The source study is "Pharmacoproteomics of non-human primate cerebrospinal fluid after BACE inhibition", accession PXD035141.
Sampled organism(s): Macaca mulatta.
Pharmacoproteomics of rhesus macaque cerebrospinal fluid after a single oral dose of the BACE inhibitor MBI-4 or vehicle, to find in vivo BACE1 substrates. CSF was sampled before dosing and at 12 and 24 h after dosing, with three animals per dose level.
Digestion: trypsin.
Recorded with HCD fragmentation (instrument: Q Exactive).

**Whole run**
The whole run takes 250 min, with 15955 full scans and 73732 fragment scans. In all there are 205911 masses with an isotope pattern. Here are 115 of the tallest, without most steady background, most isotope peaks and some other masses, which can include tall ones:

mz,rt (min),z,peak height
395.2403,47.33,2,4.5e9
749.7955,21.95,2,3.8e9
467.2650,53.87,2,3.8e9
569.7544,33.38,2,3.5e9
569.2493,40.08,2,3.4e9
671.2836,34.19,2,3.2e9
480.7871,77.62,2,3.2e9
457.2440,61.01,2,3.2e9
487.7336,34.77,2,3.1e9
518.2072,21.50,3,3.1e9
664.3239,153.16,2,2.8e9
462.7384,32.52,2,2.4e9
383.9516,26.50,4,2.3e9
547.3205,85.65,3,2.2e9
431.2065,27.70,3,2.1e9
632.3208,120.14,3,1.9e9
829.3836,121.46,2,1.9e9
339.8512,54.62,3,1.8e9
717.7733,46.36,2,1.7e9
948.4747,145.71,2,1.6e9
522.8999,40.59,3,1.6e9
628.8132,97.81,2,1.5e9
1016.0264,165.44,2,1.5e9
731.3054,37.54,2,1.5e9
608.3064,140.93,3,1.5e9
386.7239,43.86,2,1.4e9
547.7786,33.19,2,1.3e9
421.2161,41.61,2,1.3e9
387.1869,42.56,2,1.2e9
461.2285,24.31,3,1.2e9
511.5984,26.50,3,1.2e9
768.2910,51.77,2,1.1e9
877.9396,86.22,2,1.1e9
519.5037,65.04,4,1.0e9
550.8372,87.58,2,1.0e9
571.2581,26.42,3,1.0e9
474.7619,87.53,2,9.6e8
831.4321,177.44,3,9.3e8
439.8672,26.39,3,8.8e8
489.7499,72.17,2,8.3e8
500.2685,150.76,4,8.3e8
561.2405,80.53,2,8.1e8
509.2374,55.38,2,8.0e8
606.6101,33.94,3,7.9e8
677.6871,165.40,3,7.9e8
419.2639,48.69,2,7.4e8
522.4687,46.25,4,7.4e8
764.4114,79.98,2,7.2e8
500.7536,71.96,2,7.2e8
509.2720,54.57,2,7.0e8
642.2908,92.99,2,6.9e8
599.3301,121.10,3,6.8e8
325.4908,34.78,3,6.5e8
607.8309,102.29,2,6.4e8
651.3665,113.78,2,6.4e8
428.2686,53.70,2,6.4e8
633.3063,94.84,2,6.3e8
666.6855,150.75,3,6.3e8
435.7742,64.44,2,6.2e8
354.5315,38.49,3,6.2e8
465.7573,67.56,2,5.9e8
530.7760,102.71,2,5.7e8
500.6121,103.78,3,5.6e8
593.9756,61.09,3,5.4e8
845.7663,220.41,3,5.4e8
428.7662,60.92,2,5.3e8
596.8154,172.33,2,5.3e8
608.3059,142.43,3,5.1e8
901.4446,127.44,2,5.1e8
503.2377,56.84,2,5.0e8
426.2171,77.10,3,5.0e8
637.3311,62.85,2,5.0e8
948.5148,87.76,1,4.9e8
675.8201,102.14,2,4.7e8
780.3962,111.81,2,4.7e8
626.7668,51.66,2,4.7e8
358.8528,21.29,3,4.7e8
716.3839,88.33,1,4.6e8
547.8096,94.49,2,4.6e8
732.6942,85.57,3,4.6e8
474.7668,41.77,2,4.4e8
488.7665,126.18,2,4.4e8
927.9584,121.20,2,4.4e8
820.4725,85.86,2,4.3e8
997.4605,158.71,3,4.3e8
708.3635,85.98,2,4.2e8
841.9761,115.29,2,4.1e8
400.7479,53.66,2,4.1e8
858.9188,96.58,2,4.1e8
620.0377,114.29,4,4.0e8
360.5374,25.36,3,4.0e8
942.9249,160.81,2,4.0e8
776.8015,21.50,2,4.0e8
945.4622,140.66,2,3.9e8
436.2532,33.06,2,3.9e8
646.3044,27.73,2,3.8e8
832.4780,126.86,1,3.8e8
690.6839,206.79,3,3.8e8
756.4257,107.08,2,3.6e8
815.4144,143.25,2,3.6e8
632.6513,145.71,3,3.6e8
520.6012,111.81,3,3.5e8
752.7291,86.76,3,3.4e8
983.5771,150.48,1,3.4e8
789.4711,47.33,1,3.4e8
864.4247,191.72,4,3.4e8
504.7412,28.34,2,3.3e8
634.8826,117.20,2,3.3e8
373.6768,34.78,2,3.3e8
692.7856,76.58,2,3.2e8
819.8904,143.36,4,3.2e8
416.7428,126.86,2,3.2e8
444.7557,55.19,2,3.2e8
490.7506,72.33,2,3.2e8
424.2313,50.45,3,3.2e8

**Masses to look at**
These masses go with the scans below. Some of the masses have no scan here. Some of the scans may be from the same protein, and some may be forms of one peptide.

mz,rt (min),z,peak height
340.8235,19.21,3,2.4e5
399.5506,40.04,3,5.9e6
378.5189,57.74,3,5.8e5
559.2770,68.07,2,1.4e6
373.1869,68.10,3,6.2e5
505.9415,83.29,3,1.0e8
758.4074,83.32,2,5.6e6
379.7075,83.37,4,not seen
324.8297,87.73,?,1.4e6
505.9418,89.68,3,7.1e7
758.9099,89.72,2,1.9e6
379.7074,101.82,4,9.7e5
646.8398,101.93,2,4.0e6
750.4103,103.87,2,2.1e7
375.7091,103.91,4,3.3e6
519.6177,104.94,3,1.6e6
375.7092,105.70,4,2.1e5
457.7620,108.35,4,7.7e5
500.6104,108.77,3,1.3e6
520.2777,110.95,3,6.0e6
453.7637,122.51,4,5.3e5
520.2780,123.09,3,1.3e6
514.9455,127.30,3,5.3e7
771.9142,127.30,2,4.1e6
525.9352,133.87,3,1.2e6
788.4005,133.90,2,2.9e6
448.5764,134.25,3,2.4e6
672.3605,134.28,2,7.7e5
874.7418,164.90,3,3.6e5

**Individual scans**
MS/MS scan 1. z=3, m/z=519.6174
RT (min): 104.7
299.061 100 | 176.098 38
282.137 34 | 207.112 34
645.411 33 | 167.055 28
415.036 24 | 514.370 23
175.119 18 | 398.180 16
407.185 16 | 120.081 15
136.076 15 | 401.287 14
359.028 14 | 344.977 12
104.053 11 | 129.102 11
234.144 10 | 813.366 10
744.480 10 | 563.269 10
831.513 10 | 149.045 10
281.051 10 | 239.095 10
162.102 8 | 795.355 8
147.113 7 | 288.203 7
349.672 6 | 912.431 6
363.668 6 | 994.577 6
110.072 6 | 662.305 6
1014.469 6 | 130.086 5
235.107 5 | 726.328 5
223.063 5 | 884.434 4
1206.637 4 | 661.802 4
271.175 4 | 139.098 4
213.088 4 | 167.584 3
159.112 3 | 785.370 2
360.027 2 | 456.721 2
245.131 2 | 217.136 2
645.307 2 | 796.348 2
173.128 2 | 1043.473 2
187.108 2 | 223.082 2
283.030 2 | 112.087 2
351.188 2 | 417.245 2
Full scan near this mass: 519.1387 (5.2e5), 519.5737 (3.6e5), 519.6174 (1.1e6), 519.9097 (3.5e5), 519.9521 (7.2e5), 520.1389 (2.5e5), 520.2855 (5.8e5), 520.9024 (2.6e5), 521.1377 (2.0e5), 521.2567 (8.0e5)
Matched peaks: b2²⁺ 176.10 | b4²⁺ 282.14 | y5 645.41 | y4 514.37 | y1 175.12 | b6-H2O²⁺ 398.18 | b6²⁺ 407.19 | Y immonium 136.08 | y3 401.29 | M immonium 104.05 | b6 813.37 | y6 744.48 | b4 563.27 | y7 831.51 | b6-H2O 795.36 | y2 288.20 | b7 912.43 | b5²⁺ 363.67 | y8 994.58 | H immonium 110.07 | b5 726.33 | a7 884.43 | y2-NH3 271.18 | int PD 213.09 | b2-NH3²⁺ 167.58 | int SV-CO 159.11 | a6 785.37 | b7²⁺ 456.72 | int ML 245.13 | int ML-CO 217.14 | b8 1043.47 | int SV 187.11 | R-NH3 immonium 112.09 | b2 351.19
Putative peptide: RH(cam)PDYSVMLLLR - 0.70 or anything else - 0.30

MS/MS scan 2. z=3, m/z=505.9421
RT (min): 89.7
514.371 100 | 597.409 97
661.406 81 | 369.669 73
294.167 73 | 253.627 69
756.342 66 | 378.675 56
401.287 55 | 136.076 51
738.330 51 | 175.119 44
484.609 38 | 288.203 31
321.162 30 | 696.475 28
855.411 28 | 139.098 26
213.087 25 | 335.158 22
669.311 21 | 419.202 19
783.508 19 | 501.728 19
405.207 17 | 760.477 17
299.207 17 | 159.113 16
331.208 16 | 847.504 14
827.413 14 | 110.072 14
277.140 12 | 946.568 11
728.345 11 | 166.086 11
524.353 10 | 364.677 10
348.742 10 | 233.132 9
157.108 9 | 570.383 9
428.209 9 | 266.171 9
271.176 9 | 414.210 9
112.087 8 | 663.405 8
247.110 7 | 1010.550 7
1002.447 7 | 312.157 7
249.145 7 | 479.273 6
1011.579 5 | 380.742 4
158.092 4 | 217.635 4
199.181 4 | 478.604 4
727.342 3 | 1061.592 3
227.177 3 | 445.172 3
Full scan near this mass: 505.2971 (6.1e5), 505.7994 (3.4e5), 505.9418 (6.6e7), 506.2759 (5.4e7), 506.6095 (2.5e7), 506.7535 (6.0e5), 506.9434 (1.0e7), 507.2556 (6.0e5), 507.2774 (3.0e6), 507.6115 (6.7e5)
Matched peaks: y4 514.37 | y5-CH4SO 597.41 | y5 661.41 | b6-H2O²⁺ 369.67 | b2 294.17 | b4²⁺ 253.63 | b6 756.34 | b6²⁺ 378.68 | y3 401.29 | Y immonium 136.08 | b6-H2O 738.33 | y1 175.12 | parent-CH4SO³⁺ 484.61 | y2 288.20 | y6-CH4SO 696.48 | b7 855.41 | int PD 213.09 | b5²⁺ 335.16 | b5 669.31 | b7-H2O²⁺ 419.20 | y7-CH4SO 783.51 | b8²⁺ 501.73 | y6 760.48 | y5-CH4SO²⁺ 299.21 | y5²⁺ 331.21 | y7 847.50 | a7 827.41 | H immonium 110.07 | b2-NH3 277.14 | y8-CH4SO 946.57 | a6 728.35 | y6-CH4SO²⁺ 348.74 | y1-H2O 157.11 | b7²⁺ 428.21 | a2 266.17 | y2-NH3 271.18 | R-NH3 immonium 112.09 | int VM(ox) 247.11 | b8 1002.45 | y6²⁺ 380.74 | y1-NH3 158.09 | int LL-CO 199.18 | y9-CH4SO 1061.59 | int LL 227.18
Putative peptide: RHPDYSVM(ox)LLLR - 0.99

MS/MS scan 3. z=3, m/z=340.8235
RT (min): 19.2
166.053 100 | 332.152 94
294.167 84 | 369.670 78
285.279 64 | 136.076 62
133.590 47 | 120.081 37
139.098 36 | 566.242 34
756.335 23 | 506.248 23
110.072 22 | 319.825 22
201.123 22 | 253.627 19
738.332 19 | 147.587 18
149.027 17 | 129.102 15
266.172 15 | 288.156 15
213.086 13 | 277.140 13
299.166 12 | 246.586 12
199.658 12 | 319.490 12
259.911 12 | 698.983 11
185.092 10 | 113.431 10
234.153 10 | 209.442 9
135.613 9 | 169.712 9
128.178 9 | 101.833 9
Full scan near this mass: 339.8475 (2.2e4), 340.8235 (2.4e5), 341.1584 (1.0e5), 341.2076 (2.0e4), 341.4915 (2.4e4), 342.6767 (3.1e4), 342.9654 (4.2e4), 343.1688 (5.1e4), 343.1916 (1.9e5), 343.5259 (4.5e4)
Against scan 2, the neutral mass is about 495.36 Da lighter. The peaks in common include that scan's b2, b4²⁺ and b6. Shifted by that mass: that scan's y5 to 166.05 (y1 here).
Matched peaks: y1 166.05 | b2 294.17 | b6-H2O²⁺ 369.67 | Y immonium 136.08 | y5-CH4SO 566.24 | b6 756.34 | b4 506.25 | H immonium 110.07 | y2-CH4SO 201.12 | b4²⁺ 253.63 | b6-H2O 738.33 | b2²⁺ 147.59 | a2 266.17 | y3-CH4SO 288.16 | int PD 213.09 | b2-NH3 277.14 | parent-CH4SO³⁺ 319.49 | int PD-CO 185.09
Putative peptide: RHPDYSVM(ox) - 0.95

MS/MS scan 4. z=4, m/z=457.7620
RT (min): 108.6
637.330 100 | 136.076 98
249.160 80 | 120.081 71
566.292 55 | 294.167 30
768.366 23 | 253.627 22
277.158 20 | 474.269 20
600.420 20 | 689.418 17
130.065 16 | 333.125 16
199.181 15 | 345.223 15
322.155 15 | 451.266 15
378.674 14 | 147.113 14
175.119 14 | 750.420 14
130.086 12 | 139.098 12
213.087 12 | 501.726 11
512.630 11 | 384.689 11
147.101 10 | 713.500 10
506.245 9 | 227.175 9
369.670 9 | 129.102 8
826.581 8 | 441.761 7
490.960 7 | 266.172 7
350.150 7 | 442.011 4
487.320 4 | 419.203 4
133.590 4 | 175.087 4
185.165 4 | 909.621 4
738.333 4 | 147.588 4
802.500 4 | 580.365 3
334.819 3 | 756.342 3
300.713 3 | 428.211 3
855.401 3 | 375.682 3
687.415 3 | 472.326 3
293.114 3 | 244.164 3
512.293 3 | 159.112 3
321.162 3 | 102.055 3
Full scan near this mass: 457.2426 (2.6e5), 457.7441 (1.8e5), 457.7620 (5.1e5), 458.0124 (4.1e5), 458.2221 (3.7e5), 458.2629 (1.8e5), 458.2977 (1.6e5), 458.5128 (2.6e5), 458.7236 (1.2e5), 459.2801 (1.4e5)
Compared with scan 2, the neutral mass is about 312.21 Da heavier. The peaks in common include that scan's b2, b4²⁺, b6, b6²⁺, b7, b7²⁺ and b8²⁺. Moved by the same mass, divided by the ion's charge: scan 2's y2 to 600.42 (y5 here), y3 to 713.50 (y6 here), y4 to 826.58 (y7 here), y5²⁺ to 487.32 (y8²⁺ here).
Matched peaks: Y immonium 136.08 | b2 294.17 | b4²⁺ 253.63 | y5 600.42 | b6²⁺ 378.67 | y1 147.11 | y1-NH3 130.09 | b8²⁺ 501.73 | y6 713.50 | b4 506.25 | b6-H2O²⁺ 369.67 | y1-H2O 129.10 | y7 826.58 | parent-CH4SO⁴⁺ 441.76 | a2 266.17 | parent-CH4SO⁴⁺+i 442.01 | y8²⁺ 487.32 | b7-H2O²⁺ 419.20 | y8-CH4SO 909.62 | b6-H2O 738.33 | b2²⁺ 147.59 | y10²⁺ 580.37 | b8³⁺ 334.82 | b6 756.34 | y5²⁺ 300.71 | b7²⁺ 428.21 | b7 855.40 | y13³⁺ 512.29
Putative peptide: RHPDYSVM(ox)LLLRLAK - 0.99

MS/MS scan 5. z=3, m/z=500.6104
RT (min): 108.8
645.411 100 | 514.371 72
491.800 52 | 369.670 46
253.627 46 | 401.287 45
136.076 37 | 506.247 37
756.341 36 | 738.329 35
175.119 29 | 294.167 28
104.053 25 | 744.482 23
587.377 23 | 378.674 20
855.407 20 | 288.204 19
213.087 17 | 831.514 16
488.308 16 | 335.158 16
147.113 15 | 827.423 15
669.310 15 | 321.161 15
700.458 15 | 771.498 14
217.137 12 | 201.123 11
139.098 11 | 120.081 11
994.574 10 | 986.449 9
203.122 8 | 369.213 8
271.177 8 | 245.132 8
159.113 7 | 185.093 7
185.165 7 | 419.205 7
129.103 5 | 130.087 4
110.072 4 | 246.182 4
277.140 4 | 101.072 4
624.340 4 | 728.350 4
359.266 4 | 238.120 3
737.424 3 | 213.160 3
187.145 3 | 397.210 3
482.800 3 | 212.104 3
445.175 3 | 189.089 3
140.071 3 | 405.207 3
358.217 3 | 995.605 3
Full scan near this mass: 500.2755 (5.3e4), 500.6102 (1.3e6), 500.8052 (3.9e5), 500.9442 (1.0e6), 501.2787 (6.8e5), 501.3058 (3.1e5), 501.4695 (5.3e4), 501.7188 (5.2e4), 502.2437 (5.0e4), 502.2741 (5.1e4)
Compared with scan 2, the neutral mass is about 16.00 Da lighter. Shared peaks include scan 2's b5²⁺, b6, b6²⁺, b7, y1, y2, y3 and y4. Moved by the same mass: that scan's b8 to 986.45, y5 to 645.41, y6 to 744.48, y7 to 831.51.
Matched peaks: y5 645.41 | y4 514.37 | b6-H2O²⁺ 369.67 | b4²⁺ 253.63 | y3 401.29 | Y immonium 136.08 | b4 506.25 | b6 756.34 | b6-H2O 738.33 | y1 175.12 | b2 294.17 | M immonium 104.05 | y6 744.48 | b6²⁺ 378.67 | b7 855.41 | y2 288.20 | int PD 213.09 | y7 831.51 | b5²⁺ 335.16 | b5 669.31 | int ML-CO 217.14 | y8 994.57 | b8 986.45 | y2-NH3 271.18 | int ML 245.13 | int PD-CO 185.09 | b7-H2O²⁺ 419.21 | H immonium 110.07 | b2-NH3 277.14 | a6 728.35 | int MLL 358.22
Putative peptide: RHPDYSVMLLLR - 0.99

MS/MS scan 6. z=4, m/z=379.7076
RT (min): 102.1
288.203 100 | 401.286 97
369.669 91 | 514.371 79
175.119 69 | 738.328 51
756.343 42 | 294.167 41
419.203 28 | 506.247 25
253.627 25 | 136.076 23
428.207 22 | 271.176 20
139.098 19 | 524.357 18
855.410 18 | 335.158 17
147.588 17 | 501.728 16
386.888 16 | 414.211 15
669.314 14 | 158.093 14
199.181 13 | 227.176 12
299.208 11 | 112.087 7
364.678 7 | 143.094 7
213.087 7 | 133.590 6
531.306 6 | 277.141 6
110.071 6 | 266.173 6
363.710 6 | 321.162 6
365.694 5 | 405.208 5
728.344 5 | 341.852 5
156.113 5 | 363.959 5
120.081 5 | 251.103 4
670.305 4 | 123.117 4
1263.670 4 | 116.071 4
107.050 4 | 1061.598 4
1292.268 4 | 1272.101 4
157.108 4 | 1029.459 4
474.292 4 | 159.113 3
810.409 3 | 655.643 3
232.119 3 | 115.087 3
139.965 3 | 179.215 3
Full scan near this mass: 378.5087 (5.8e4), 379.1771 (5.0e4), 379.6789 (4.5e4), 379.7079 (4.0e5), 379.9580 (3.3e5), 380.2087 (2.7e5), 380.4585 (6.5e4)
Same neutral mass as scan 2, in a different charge state, but 12 min later. The peaks in common include scan 2's b6, b7, b7²⁺, b8²⁺, y1, y2, y3 and y4.
Matched peaks: y2 288.20 | y3 401.29 | b6-H2O²⁺ 369.67 | y4 514.37 | y1 175.12 | b6-H2O 738.33 | b6 756.34 | b2 294.17 | b7-H2O²⁺ 419.20 | b4 506.25 | b4²⁺ 253.63 | Y immonium 136.08 | b7²⁺ 428.21 | y2-NH3 271.18 | b7 855.41 | b5²⁺ 335.16 | b2²⁺ 147.59 | b8²⁺ 501.73 | b5 669.31 | y1-NH3 158.09 | int LL-CO 199.18 | int LL 227.18 | R-NH3 immonium 112.09 | int PD 213.09 | b2-NH3 277.14 | H immonium 110.07 | a2 266.17 | parent-CH4SO⁴⁺ 363.71 | a6 728.34 | parent-CH4SO⁴⁺+i 363.96 | int YS 251.10 | y9-CH4SO 1061.60 | y1-H2O 157.11
Putative peptide: RHPDYSVM(ox)LLLR - 0.99

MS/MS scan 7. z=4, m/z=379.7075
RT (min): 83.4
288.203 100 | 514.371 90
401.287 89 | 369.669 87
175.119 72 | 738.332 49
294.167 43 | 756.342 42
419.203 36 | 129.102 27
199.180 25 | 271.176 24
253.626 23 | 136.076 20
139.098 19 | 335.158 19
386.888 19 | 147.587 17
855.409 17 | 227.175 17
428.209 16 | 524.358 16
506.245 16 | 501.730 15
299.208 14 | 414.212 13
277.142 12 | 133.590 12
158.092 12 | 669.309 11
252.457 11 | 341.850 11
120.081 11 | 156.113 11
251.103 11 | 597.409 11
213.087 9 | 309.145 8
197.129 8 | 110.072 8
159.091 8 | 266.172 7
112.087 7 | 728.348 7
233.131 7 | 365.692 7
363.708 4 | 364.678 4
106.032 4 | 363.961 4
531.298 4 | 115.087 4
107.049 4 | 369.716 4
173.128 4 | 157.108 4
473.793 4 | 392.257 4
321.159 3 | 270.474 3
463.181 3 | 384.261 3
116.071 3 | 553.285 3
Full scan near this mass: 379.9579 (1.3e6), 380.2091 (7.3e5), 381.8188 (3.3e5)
The same precursor as scan 6, but 19 min earlier. Shared peaks include that scan's b6, b7, b7²⁺, b8²⁺, y1, y2, y3 and y4.
Matched peaks: y2 288.20 | y4 514.37 | y3 401.29 | b6-H2O²⁺ 369.67 | y1 175.12 | b6-H2O 738.33 | b2 294.17 | b6 756.34 | b7-H2O²⁺ 419.20 | int LL-CO 199.18 | y2-NH3 271.18 | b4²⁺ 253.63 | Y immonium 136.08 | b5²⁺ 335.16 | b2²⁺ 147.59 | b7 855.41 | int LL 227.18 | b7²⁺ 428.21 | b4 506.25 | b8²⁺ 501.73 | b2-NH3 277.14 | y1-NH3 158.09 | b5 669.31 | int YS 251.10 | y5-CH4SO 597.41 | int PD 213.09 | H immonium 110.07 | a2 266.17 | R-NH3 immonium 112.09 | a6 728.35 | parent-CH4SO⁴⁺ 363.71 | parent-CH4SO⁴⁺+i 363.96 | y1-H2O 157.11 | int PDYS 463.18 | y3-NH3 384.26
Putative peptide: RHPDYSVM(ox)LLLR - 0.99

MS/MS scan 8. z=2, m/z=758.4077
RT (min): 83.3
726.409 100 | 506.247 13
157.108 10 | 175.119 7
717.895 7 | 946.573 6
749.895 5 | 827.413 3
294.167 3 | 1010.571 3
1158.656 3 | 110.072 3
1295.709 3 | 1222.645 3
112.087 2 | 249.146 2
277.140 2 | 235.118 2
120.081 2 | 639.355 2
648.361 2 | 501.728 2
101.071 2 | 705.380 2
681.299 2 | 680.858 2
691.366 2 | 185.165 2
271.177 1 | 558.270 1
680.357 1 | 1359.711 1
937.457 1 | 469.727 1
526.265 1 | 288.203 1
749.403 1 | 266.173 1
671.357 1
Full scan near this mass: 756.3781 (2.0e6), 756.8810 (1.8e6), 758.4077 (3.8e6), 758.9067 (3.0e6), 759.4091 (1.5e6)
Same neutral mass as scan 7, in a different charge state and at about the same time. Recurring here: scan 7's b2, b4, b8²⁺, y1 and y2.
Matched peaks: parent-CH4SO²⁺ 726.41 | b4 506.25 | y1-H2O 157.11 | y1 175.12 | y8-CH4SO 946.57 | parent-NH3²⁺ 749.90 | b2 294.17 | y8 1010.57 | y10-CH4SO 1158.66 | H immonium 110.07 | y11-CH4SO 1295.71 | y10 1222.65 | R-NH3 immonium 112.09 | b2-NH3 277.14 | y11-CH4SO²⁺ 648.36 | b8²⁺ 501.73 | y11²⁺+i 680.86 | y2-NH3 271.18 | b9²⁺ 558.27 | y11²⁺ 680.36 | y11 1359.71 | y2 288.20 | parent-H2O²⁺ 749.40 | a2 266.17 | b11²⁺ 671.36
Putative peptide: RHPDYSVM(ox)LLLR - 0.99

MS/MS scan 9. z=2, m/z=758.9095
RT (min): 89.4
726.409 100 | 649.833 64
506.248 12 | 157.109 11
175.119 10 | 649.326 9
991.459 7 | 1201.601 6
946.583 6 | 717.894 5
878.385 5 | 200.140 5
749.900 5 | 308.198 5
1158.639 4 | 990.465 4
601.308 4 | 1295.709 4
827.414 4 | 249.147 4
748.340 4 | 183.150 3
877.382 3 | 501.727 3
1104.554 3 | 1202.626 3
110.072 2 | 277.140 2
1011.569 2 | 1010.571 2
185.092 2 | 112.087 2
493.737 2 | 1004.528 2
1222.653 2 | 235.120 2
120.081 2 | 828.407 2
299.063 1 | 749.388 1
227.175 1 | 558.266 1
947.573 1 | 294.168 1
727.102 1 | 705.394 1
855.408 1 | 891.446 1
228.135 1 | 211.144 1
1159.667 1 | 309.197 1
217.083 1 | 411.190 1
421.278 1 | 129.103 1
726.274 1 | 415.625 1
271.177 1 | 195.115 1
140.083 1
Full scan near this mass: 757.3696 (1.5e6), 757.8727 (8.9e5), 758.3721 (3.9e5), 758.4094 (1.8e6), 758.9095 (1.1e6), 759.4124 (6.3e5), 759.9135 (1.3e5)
Matched peaks: parent-CH4SO²⁺ 726.41 | b4 506.25 | y1-H2O 157.11 | y1 175.12 | parent-NH3²⁺ 749.90 | y11-CH4SO 1295.71 | a7 827.41 | b8²⁺ 501.73 | H immonium 110.07 | b2-NH3 277.14 | y8+i 1011.57 | y8 1010.57 | R-NH3 immonium 112.09 | y10 1222.65 | b9²⁺ 558.27 | b2 294.17 | b7 855.41 | y2-NH3 271.18
Putative peptide: RHPDYSVM(ox)LLLR as its M+1 isotope - 0.85 or anything else - 0.15

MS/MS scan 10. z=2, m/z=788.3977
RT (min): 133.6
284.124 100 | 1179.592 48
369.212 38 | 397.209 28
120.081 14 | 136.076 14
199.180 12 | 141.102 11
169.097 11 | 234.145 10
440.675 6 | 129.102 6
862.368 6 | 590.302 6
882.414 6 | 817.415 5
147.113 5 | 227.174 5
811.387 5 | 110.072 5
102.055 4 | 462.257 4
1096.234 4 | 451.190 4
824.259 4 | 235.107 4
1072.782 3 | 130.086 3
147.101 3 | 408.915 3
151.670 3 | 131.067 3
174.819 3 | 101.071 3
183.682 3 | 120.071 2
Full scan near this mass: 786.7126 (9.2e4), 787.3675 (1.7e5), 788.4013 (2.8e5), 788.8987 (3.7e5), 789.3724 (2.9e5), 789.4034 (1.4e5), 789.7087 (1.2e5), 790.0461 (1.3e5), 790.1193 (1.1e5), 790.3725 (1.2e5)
Matched peaks: b3 284.12 | y11 1179.59 | a4 369.21 | b4 397.21 | Y immonium 136.08 | a2 141.10 | b2 169.10 | y2 234.15 | y1-H2O 129.10 | y11²⁺ 590.30 | y8 882.41 | y1 147.11 | y7 811.39 | E immonium 102.06 | y4 462.26 | y1-NH3 130.09
Putative peptide: PADLPSLAADYVESK - 0.99

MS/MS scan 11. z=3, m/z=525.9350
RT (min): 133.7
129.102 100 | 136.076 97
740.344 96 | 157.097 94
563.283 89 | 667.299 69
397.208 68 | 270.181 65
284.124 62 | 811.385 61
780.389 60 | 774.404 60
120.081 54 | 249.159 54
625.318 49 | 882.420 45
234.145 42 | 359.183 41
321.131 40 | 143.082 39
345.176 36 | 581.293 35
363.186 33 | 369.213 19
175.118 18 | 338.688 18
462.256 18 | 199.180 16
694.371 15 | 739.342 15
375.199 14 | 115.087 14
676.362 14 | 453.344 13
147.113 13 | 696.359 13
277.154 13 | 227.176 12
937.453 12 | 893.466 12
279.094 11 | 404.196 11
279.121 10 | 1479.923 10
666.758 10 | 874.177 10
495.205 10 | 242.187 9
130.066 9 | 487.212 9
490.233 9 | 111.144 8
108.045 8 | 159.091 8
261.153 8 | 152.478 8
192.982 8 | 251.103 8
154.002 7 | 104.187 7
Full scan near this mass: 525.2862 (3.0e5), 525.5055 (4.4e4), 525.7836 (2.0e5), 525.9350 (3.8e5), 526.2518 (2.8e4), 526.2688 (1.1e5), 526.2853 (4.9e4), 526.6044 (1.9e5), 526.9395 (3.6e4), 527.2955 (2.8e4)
Same neutral mass as scan 10, in a different charge state and at about the same time. The peaks in common include scan 10's b3, b4, y1, y2, y4, y7 and y8.
Matched peaks: y1-H2O 129.10 | Y immonium 136.08 | y6 740.34 | b6-H2O 563.28 | b4 397.21 | b3 284.12 | y7 811.39 | y5 625.32 | y8 882.42 | y2 234.15 | int AA 143.08 | y3-H2O 345.18 | b6 581.29 | y3 363.19 | a4 369.21 | y4 462.26 | b7 694.37 | int AA-CO 115.09 | b7-H2O 676.36 | y1 147.11
Putative peptide: PADLPSLAADYVESK - 0.99

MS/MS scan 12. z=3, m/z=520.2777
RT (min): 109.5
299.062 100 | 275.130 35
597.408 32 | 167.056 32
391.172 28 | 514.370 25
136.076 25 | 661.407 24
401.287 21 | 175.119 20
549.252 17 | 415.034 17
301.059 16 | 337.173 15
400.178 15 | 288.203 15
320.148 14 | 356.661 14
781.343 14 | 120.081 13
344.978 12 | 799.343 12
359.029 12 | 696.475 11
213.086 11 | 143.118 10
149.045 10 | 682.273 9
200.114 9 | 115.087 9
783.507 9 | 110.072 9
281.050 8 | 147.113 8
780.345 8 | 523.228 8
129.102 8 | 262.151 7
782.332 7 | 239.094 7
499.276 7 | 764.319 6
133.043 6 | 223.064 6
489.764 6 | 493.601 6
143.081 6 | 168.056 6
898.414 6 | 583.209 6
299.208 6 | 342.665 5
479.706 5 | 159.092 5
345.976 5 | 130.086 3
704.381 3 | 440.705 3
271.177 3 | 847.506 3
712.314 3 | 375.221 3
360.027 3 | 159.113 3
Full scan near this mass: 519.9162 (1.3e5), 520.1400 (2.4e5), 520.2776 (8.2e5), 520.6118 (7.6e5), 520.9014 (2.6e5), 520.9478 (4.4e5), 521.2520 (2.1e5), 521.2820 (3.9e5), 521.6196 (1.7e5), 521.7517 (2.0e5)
Relative to scan 2, the neutral mass is about 43.01 Da heavier. Recurring here: that scan's y1, y2, y3, y4, y5 and y7. Shifted by that mass, divided by the ion's charge: scan 2's b2 to 337.17, b4²⁺ to 275.13, b5 to 712.31, b5²⁺ to 356.66, b6 to 799.34.
Matched peaks: b4²⁺ 275.13 | y5-CH4SO 597.41 | b6-H2O²⁺ 391.17 | y4 514.37 | Y immonium 136.08 | y5 661.41 | y3 401.29 | y1 175.12 | b4 549.25 | b2 337.17 | b6²⁺ 400.18 | y2 288.20 | b2-NH3 320.15 | b5²⁺ 356.66 | b6-H2O 781.34 | b6 799.34 | y6-CH4SO 696.48 | int PD 213.09 | b1 200.11 | y7-CH4SO 783.51 | H immonium 110.07 | b8²⁺ 523.23 | b7 898.41 | b7-H2O²⁺ 440.71 | y2-NH3 271.18 | y7 847.51 | b5 712.31
Putative peptide: (carb)-RHPDYSVM(ox)LLLR - 0.90

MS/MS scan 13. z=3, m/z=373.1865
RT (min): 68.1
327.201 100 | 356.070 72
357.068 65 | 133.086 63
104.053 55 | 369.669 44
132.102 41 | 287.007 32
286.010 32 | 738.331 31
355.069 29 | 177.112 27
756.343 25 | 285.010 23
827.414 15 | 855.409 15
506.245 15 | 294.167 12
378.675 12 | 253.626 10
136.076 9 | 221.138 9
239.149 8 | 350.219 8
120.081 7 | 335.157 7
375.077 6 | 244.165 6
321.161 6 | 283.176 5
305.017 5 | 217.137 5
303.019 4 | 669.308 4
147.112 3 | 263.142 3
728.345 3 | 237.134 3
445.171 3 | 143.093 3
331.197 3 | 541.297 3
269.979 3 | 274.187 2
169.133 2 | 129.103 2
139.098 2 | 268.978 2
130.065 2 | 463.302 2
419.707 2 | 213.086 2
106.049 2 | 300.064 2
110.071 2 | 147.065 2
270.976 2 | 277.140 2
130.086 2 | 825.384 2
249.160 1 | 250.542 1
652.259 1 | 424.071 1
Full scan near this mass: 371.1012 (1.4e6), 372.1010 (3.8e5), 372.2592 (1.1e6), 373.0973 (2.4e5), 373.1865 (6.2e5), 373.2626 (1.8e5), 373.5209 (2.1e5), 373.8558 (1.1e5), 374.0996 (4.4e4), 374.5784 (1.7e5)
Compared with scan 5, this peptide measures about 382.27 Da lighter. Recurring here: scan 5's b2, b4, b4²⁺, b5, b5²⁺, b6, b6²⁺ and b7. Moved by the same mass: that scan's y4 to 132.10 (y1 here), y5 to 263.14 (y2 here).
Matched peaks: M immonium 104.05 | b6-H2O²⁺ 369.67 | y1 132.10 | b6-H2O 738.33 | b6 756.34 | a7 827.41 | b7 855.41 | b4 506.25 | b2 294.17 | b6²⁺ 378.68 | b4²⁺ 253.63 | Y immonium 136.08 | b5²⁺ 335.16 | b5 669.31 | y2 263.14 | a6 728.35 | H immonium 110.07 | b2-NH3 277.14
Putative peptide: RHPDYSVML - 0.99

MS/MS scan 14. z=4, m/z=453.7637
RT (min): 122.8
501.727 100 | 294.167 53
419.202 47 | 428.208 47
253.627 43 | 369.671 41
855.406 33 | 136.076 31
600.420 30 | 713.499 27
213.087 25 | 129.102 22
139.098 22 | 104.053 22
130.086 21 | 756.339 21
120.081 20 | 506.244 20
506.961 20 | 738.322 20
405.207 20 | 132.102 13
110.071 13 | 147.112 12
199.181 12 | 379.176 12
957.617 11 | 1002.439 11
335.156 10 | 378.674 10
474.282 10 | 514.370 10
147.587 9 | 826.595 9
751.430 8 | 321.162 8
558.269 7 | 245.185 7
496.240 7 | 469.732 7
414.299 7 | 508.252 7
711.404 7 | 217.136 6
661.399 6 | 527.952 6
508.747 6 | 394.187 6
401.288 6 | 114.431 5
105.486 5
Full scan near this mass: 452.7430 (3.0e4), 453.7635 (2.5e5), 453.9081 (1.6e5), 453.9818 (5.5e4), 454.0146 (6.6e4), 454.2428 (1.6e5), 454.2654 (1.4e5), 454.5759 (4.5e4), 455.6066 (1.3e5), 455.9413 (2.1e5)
Against scan 4, this peptide measures about 15.99 Da lighter. Recurring here: scan 4's b6, b6²⁺, b7, b7²⁺, y1, y5, y6 and y7. Moved by the same mass, divided by the ion's charge: that scan's y13³⁺ to 506.96.
Matched peaks: b2 294.17 | b7-H2O²⁺ 419.20 | b7²⁺ 428.21 | b4²⁺ 253.63 | b6-H2O²⁺ 369.67 | b7 855.41 | Y immonium 136.08 | y5 600.42 | y6 713.50 | int PD 213.09 | y1-H2O 129.10 | M immonium 104.05 | y1-NH3 130.09 | b6 756.34 | b4 506.24 | y13³⁺ 506.96 | b6-H2O 738.32 | H immonium 110.07 | y1 147.11 | y8 957.62 | b5²⁺ 335.16 | b6²⁺ 378.67 | b2²⁺ 147.59 | y7 826.60 | y13-NH3²⁺ 751.43 | y12²⁺ 711.40
Putative peptide: RHPDYSVMLLLRLAK - 0.99

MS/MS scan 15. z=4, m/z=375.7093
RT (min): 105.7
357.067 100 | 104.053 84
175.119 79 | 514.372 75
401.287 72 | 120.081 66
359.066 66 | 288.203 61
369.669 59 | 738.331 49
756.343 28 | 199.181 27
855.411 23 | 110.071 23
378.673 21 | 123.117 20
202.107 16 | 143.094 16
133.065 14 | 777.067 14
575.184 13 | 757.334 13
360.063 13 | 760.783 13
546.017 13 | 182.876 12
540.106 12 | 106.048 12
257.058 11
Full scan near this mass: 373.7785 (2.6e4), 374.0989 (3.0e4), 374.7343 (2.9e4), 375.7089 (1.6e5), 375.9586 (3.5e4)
The same neutral mass as scan 5, at another charge, but 3 min earlier. The peaks in common include that scan's b6, b6²⁺, b7, y1, y2, y3 and y4.
Matched peaks: M immonium 104.05 | y1 175.12 | y4 514.37 | y3 401.29 | y2 288.20 | b6-H2O²⁺ 369.67 | b6-H2O 738.33 | b6 756.34 | b7 855.41 | H immonium 110.07 | b6²⁺ 378.67
Putative peptide: RHPDYSVMLLLR - 0.99

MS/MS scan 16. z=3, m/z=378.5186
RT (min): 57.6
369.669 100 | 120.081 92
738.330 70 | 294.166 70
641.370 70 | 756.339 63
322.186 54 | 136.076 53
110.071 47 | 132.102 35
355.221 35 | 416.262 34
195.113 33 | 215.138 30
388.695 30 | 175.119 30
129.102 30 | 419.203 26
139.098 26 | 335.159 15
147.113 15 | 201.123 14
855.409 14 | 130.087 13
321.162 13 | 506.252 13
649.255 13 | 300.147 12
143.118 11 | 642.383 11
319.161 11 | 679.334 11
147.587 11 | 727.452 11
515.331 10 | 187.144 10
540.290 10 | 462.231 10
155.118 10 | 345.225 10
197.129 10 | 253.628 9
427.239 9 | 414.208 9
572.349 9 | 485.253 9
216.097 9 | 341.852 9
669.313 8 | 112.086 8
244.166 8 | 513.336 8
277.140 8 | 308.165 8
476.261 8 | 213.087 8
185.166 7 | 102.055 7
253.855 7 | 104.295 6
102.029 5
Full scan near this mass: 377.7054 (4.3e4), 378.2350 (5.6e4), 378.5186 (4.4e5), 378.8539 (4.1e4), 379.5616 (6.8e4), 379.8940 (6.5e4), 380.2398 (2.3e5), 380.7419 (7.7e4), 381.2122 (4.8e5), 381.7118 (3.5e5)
Compared with scan 13, the neutral mass is about 16.00 Da heavier. Recurring here: that scan's b2, b4, b4²⁺, b5, b5²⁺, b6, b7 and y1.
Matched peaks: b6-H2O²⁺ 369.67 | b6-H2O 738.33 | b2 294.17 | b6 756.34 | Y immonium 136.08 | H immonium 110.07 | y1 132.10 | y2-CH4SO 215.14 | b7-H2O²⁺ 419.20 | b5²⁺ 335.16 | b7 855.41 | b4 506.25 | y6-CH4SO 679.33 | b2²⁺ 147.59 | b4²⁺ 253.63 | b5 669.31 | R-NH3 immonium 112.09 | b2-NH3 277.14 | int PD 213.09
Putative peptide: RHPDYSVM(ox)L - 0.99

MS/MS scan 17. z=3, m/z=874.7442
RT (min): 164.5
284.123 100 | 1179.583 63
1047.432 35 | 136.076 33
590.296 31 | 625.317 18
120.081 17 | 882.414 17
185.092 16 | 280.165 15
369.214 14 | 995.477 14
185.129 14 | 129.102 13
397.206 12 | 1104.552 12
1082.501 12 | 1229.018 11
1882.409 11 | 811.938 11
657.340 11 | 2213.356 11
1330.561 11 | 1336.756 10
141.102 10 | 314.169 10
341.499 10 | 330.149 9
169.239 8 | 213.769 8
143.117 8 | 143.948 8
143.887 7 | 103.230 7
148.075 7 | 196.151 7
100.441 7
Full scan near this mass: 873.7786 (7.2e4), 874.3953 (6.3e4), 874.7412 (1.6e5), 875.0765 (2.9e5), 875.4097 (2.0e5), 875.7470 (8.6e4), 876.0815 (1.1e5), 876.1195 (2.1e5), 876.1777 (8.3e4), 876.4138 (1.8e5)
Relative to scan 11, this peptide measures about 1046.43 Da heavier. Recurring here: scan 11's y5 and y8. Moved by the same mass: that scan's b3 to 1330.56 (b12 here).
Matched peaks: int PAD 284.12 | y11 1179.58 | b9 1047.43 | Y immonium 136.08 | y11²⁺ 590.30 | y5 625.32 | y8 882.41 | int PSLA 369.21 | b2 185.13 | y1-H2O 129.10 | int PADL 397.21 | b12 1330.56 | b3 314.17
Putative peptide: LAEVENDEM(ox)PADLPSLAADYVESK - 0.90

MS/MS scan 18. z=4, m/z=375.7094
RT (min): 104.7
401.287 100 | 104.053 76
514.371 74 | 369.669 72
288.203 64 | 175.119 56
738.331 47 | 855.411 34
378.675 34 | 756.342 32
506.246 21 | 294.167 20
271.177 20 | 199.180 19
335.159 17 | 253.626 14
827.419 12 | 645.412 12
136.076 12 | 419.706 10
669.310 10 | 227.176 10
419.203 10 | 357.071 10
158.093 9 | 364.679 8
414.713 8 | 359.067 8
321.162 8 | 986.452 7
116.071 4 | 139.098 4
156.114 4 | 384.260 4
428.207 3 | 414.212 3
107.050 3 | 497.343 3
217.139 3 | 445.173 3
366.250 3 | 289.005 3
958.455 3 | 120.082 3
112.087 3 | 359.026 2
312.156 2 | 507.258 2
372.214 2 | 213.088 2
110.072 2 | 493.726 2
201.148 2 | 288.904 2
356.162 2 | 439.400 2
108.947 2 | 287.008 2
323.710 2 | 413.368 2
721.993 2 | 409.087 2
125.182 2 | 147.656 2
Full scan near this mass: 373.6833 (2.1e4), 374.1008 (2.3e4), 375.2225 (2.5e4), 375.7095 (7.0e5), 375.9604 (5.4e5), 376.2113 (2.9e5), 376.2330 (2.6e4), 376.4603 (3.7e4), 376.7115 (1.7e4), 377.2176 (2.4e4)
Same precursor as scan 15. Shared peaks include scan 15's b6, b6²⁺, b7, y1, y2, y3 and y4.
Matched peaks: y3 401.29 | M immonium 104.05 | y4 514.37 | b6-H2O²⁺ 369.67 | y2 288.20 | y1 175.12 | b6-H2O 738.33 | b7 855.41 | b6²⁺ 378.68 | b6 756.34 | b4 506.25 | b2 294.17 | y2-NH3 271.18 | int LL-CO 199.18 | b5²⁺ 335.16 | b4²⁺ 253.63 | a7 827.42 | y5 645.41 | Y immonium 136.08 | b7-H2O²⁺+i 419.71 | b5 669.31 | int LL 227.18 | b7-H2O²⁺ 419.20 | y1-NH3 158.09 | b8 986.45 | y3-NH3 384.26 | b7²⁺ 428.21 | y4-NH3 497.34 | a8 958.46 | R-NH3 immonium 112.09 | int PD 213.09 | H immonium 110.07 | b8²⁺ 493.73 | y3²⁺ 201.15
Putative peptide: RHPDYSVMLLLR - 0.99

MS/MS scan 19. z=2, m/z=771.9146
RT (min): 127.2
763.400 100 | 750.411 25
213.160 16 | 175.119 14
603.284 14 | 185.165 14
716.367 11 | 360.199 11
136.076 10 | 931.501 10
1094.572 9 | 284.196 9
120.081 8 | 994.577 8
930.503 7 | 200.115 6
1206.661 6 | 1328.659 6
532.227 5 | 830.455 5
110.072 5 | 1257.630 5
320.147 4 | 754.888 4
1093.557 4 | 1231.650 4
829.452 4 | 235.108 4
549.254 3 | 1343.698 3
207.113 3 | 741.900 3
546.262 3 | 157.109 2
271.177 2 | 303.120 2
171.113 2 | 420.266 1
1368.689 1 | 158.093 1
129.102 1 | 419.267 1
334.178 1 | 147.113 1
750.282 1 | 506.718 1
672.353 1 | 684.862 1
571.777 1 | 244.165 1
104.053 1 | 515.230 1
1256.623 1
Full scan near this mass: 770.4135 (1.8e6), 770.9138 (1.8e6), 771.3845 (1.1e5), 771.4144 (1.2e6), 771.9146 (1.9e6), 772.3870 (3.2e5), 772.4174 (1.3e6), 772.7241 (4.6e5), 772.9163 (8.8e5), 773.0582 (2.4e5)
Compared with scan 12, the neutral mass is about 16.00 Da lighter. Recurring here: that scan's b1, b4 and y1. Moved by the same mass, divided by the ion's charge: that scan's b8²⁺ to 515.23.
Matched peaks: parent-NH3²⁺ 763.40 | y1 175.12 | Y immonium 136.08 | y8 994.58 | b1 200.12 | y10 1206.66 | b4-NH3 532.23 | H immonium 110.07 | b2-NH3 320.15 | b4 549.25 | y11 1343.70 | y1-H2O 157.11 | y2-NH3 271.18 | b11 1368.69 | y1-NH3 158.09 | b8-NH3²⁺ 506.72 | y11²⁺ 672.35 | b11²⁺ 684.86 | b9²⁺ 571.78 | M immonium 104.05 | b8²⁺ 515.23
Putative peptide: (carb)-RHPDYSVMLLLR - 0.85 or anything else - 0.15

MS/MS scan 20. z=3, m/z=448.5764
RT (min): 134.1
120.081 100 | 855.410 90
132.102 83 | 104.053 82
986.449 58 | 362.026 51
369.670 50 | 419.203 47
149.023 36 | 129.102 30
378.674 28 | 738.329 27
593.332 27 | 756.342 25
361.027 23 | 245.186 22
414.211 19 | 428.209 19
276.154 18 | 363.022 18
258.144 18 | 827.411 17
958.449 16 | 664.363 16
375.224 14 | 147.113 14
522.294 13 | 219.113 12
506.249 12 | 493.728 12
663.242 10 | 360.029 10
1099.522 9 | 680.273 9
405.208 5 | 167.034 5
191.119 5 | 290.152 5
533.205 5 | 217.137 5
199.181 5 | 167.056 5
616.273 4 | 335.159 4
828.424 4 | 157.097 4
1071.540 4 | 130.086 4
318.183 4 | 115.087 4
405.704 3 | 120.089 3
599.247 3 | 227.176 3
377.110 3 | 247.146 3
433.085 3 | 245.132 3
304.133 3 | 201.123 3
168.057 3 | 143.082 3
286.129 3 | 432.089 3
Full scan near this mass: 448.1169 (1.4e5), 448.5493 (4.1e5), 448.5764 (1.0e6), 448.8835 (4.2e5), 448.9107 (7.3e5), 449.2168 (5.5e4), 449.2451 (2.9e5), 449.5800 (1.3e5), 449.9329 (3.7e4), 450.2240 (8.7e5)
Against scan 15, the neutral mass is about 156.10 Da lighter. Recurring here: that scan's b6, b6²⁺ and b7. Moved by the same mass: that scan's y2 to 132.10 (y1 here), y3 to 245.19 (y2 here).
Matched peaks: b7 855.41 | y1 132.10 | M immonium 104.05 | b8 986.45 | b6-H2O²⁺ 369.67 | b7-H2O²⁺ 419.20 | b6²⁺ 378.67 | b6-H2O 738.33 | b6 756.34 | y2 245.19 | b7²⁺ 428.21 | b2-H2O 276.15 | a7 827.41 | a8 958.45 | b4 506.25 | b8²⁺ 493.73 | int ML-CO 217.14 | b5²⁺ 335.16 | y2-H2O 227.18 | int ML 245.13
Putative peptide: RHPDYSVMLLL - 0.99

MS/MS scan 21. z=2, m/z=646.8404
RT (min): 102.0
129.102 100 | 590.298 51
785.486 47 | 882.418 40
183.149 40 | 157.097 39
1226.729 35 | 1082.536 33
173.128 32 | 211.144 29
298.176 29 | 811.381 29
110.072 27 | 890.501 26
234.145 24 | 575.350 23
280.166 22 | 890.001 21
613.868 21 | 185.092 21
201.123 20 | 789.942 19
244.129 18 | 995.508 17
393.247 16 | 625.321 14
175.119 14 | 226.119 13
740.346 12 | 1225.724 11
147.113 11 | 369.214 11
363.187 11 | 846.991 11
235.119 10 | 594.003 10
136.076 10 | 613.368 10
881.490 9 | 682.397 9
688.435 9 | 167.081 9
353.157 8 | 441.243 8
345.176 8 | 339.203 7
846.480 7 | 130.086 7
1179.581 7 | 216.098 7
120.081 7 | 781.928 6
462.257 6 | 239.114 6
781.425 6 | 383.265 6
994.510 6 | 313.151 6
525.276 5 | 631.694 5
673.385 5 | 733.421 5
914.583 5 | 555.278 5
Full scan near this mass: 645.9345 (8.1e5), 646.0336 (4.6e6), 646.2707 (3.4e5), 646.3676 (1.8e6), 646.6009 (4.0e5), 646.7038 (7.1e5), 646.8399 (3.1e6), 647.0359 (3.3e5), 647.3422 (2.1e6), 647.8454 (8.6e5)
Compared with scan 10, the neutral mass is about 283.11 Da lighter. Recurring here: that scan's y1, y2, y4, y7, y8, y11 and y11²⁺.
Matched peaks: y1-H2O 129.10 | y11²⁺ 590.30 | y8 882.42 | a2 183.15 | y10 1082.54 | b2 211.14 | b3 298.18 | y7 811.38 | y2 234.15 | b3-H2O 280.17 | y9 995.51 | b4-H2O 393.25 | y5 625.32 | y6 740.35 | y1 147.11 | int PSLA 369.21 | y3 363.19 | Y immonium 136.08 | y3-H2O 345.18 | y1-NH3 130.09 | y11 1179.58 | y4 462.26 | int PSLAAD 555.28
Putative peptide: LPSLAADYVESK - 0.99

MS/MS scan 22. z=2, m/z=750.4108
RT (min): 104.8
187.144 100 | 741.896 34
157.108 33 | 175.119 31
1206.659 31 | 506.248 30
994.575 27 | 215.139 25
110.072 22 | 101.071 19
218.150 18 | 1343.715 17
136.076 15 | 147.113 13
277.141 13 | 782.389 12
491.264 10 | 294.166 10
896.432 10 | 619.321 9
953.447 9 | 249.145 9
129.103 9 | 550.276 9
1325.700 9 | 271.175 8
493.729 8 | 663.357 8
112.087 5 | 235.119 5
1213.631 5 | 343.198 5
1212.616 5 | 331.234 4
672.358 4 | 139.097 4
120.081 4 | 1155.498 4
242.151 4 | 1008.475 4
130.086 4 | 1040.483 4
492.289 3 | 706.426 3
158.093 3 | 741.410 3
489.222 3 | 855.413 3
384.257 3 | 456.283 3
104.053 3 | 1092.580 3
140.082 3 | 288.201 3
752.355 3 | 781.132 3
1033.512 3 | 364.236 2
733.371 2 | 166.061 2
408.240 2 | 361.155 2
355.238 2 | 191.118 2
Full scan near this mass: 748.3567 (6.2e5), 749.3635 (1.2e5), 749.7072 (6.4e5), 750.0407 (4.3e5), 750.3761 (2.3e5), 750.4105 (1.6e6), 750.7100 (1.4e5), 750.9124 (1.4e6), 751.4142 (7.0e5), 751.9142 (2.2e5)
The same neutral mass as scan 15, at another charge. The peaks in common include that scan's b7, y1 and y2.
Matched peaks: parent-NH3²⁺ 741.90 | y1-H2O 157.11 | y1 175.12 | y10 1206.66 | b4 506.25 | y8 994.58 | H immonium 110.07 | y11 1343.72 | Y immonium 136.08 | b2-NH3 277.14 | b2 294.17 | b9²⁺ 550.28 | b11 1325.70 | y2-NH3 271.18 | b8²⁺ 493.73 | b11²⁺ 663.36 | R-NH3 immonium 112.09 | int HP 235.12 | b10 1212.62 | y11²⁺ 672.36 | y1-NH3 158.09 | parent-H2O²⁺ 741.41 | b4-NH3 489.22 | b7 855.41 | y3-NH3 384.26 | M immonium 104.05 | y9-NH3 1092.58 | y2 288.20 | y6-NH3²⁺ 364.24
Putative peptide: RHPDYSVMLLLR - 0.99

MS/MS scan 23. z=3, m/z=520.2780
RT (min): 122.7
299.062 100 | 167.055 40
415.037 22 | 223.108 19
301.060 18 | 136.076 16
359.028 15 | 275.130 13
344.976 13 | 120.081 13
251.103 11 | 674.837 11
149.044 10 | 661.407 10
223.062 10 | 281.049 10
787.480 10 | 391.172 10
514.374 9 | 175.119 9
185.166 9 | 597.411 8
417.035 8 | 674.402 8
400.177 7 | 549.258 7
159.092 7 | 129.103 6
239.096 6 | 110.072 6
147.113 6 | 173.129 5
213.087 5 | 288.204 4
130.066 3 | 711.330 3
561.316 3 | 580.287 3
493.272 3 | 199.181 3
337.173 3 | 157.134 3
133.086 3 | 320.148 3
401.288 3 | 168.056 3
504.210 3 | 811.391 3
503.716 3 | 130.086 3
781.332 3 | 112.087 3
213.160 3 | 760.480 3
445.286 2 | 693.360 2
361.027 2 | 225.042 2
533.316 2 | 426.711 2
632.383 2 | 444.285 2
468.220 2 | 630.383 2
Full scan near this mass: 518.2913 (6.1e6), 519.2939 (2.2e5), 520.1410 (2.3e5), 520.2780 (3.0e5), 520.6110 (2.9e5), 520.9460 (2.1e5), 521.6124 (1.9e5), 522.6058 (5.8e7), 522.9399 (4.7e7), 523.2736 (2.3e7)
Same precursor as scan 12, but 13 min later. The peaks in common include scan 12's b4, b4²⁺, b6²⁺, y1, y2, y3, y4 and y5.
Matched peaks: Y immonium 136.08 | b4²⁺ 275.13 | y5 661.41 | b6-H2O²⁺ 391.17 | y4 514.37 | y1 175.12 | y5-CH4SO 597.41 | b6²⁺ 400.18 | b4 549.26 | H immonium 110.07 | y2 288.20 | b2 337.17 | b2-NH3 320.15 | y3 401.29 | b6-H2O 781.33 | R-NH3 immonium 112.09 | y6 760.48
Putative peptide: (carb)-RHPDYSVM(ox)LLLR - 0.85 or anything else - 0.15

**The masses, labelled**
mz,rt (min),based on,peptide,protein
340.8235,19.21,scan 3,RHPDYSVM(ox),ALB
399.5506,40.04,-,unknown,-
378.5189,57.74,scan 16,RHPDYSVM(ox)L,ALB
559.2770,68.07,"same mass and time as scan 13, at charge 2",RHPDYSVML,ALB
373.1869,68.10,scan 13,RHPDYSVML,ALB
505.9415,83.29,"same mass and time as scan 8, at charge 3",RHPDYSVM(ox)LLLR,ALB
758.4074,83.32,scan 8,RHPDYSVM(ox)LLLR,ALB
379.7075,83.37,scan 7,RHPDYSVM(ox)LLLR,ALB
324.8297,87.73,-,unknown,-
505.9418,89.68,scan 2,RHPDYSVM(ox)LLLR,ALB
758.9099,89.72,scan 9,RHPDYSVM(ox)LLLR as its M+1 isotope,ALB
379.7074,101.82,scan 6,RHPDYSVM(ox)LLLR,ALB
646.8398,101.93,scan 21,LPSLAADYVESK,ALB
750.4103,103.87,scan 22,RHPDYSVMLLLR,ALB
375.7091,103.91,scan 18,RHPDYSVMLLLR,ALB
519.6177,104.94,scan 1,RH(cam)PDYSVMLLLR (uncertain),"ALB, if the peptide is right"
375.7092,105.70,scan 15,RHPDYSVMLLLR,ALB
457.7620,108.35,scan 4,RHPDYSVM(ox)LLLRLAK,ALB
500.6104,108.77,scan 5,RHPDYSVMLLLR,ALB
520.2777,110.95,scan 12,(carb)-RHPDYSVM(ox)LLLR,ALB
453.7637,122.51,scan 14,RHPDYSVMLLLRLAK,ALB
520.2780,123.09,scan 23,(carb)-RHPDYSVM(ox)LLLR,ALB
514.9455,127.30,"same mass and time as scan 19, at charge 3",(carb)-RHPDYSVMLLLR,ALB
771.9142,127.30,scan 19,(carb)-RHPDYSVMLLLR,ALB
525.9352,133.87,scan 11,PADLPSLAADYVESK,ALB
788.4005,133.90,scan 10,PADLPSLAADYVESK,ALB
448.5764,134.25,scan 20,RHPDYSVMLLL,ALB
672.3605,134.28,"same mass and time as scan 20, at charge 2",RHPDYSVMLLL,ALB
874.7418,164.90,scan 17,LAEVENDEM(ox)PADLPSLAADYVESK,ALB

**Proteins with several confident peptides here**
- Scans 2, 3, 4, 5, 6, 7, 8, 9, 10, 11, 12, 13, 14, 15, 16, 17, 18, 19, 20, 21, 22 and 23: 8 peptides of Albumin (ALB, Q28522). These scans cover residues 306-329 and 353-367 of its 600 residues. Scan 1 may belong here too.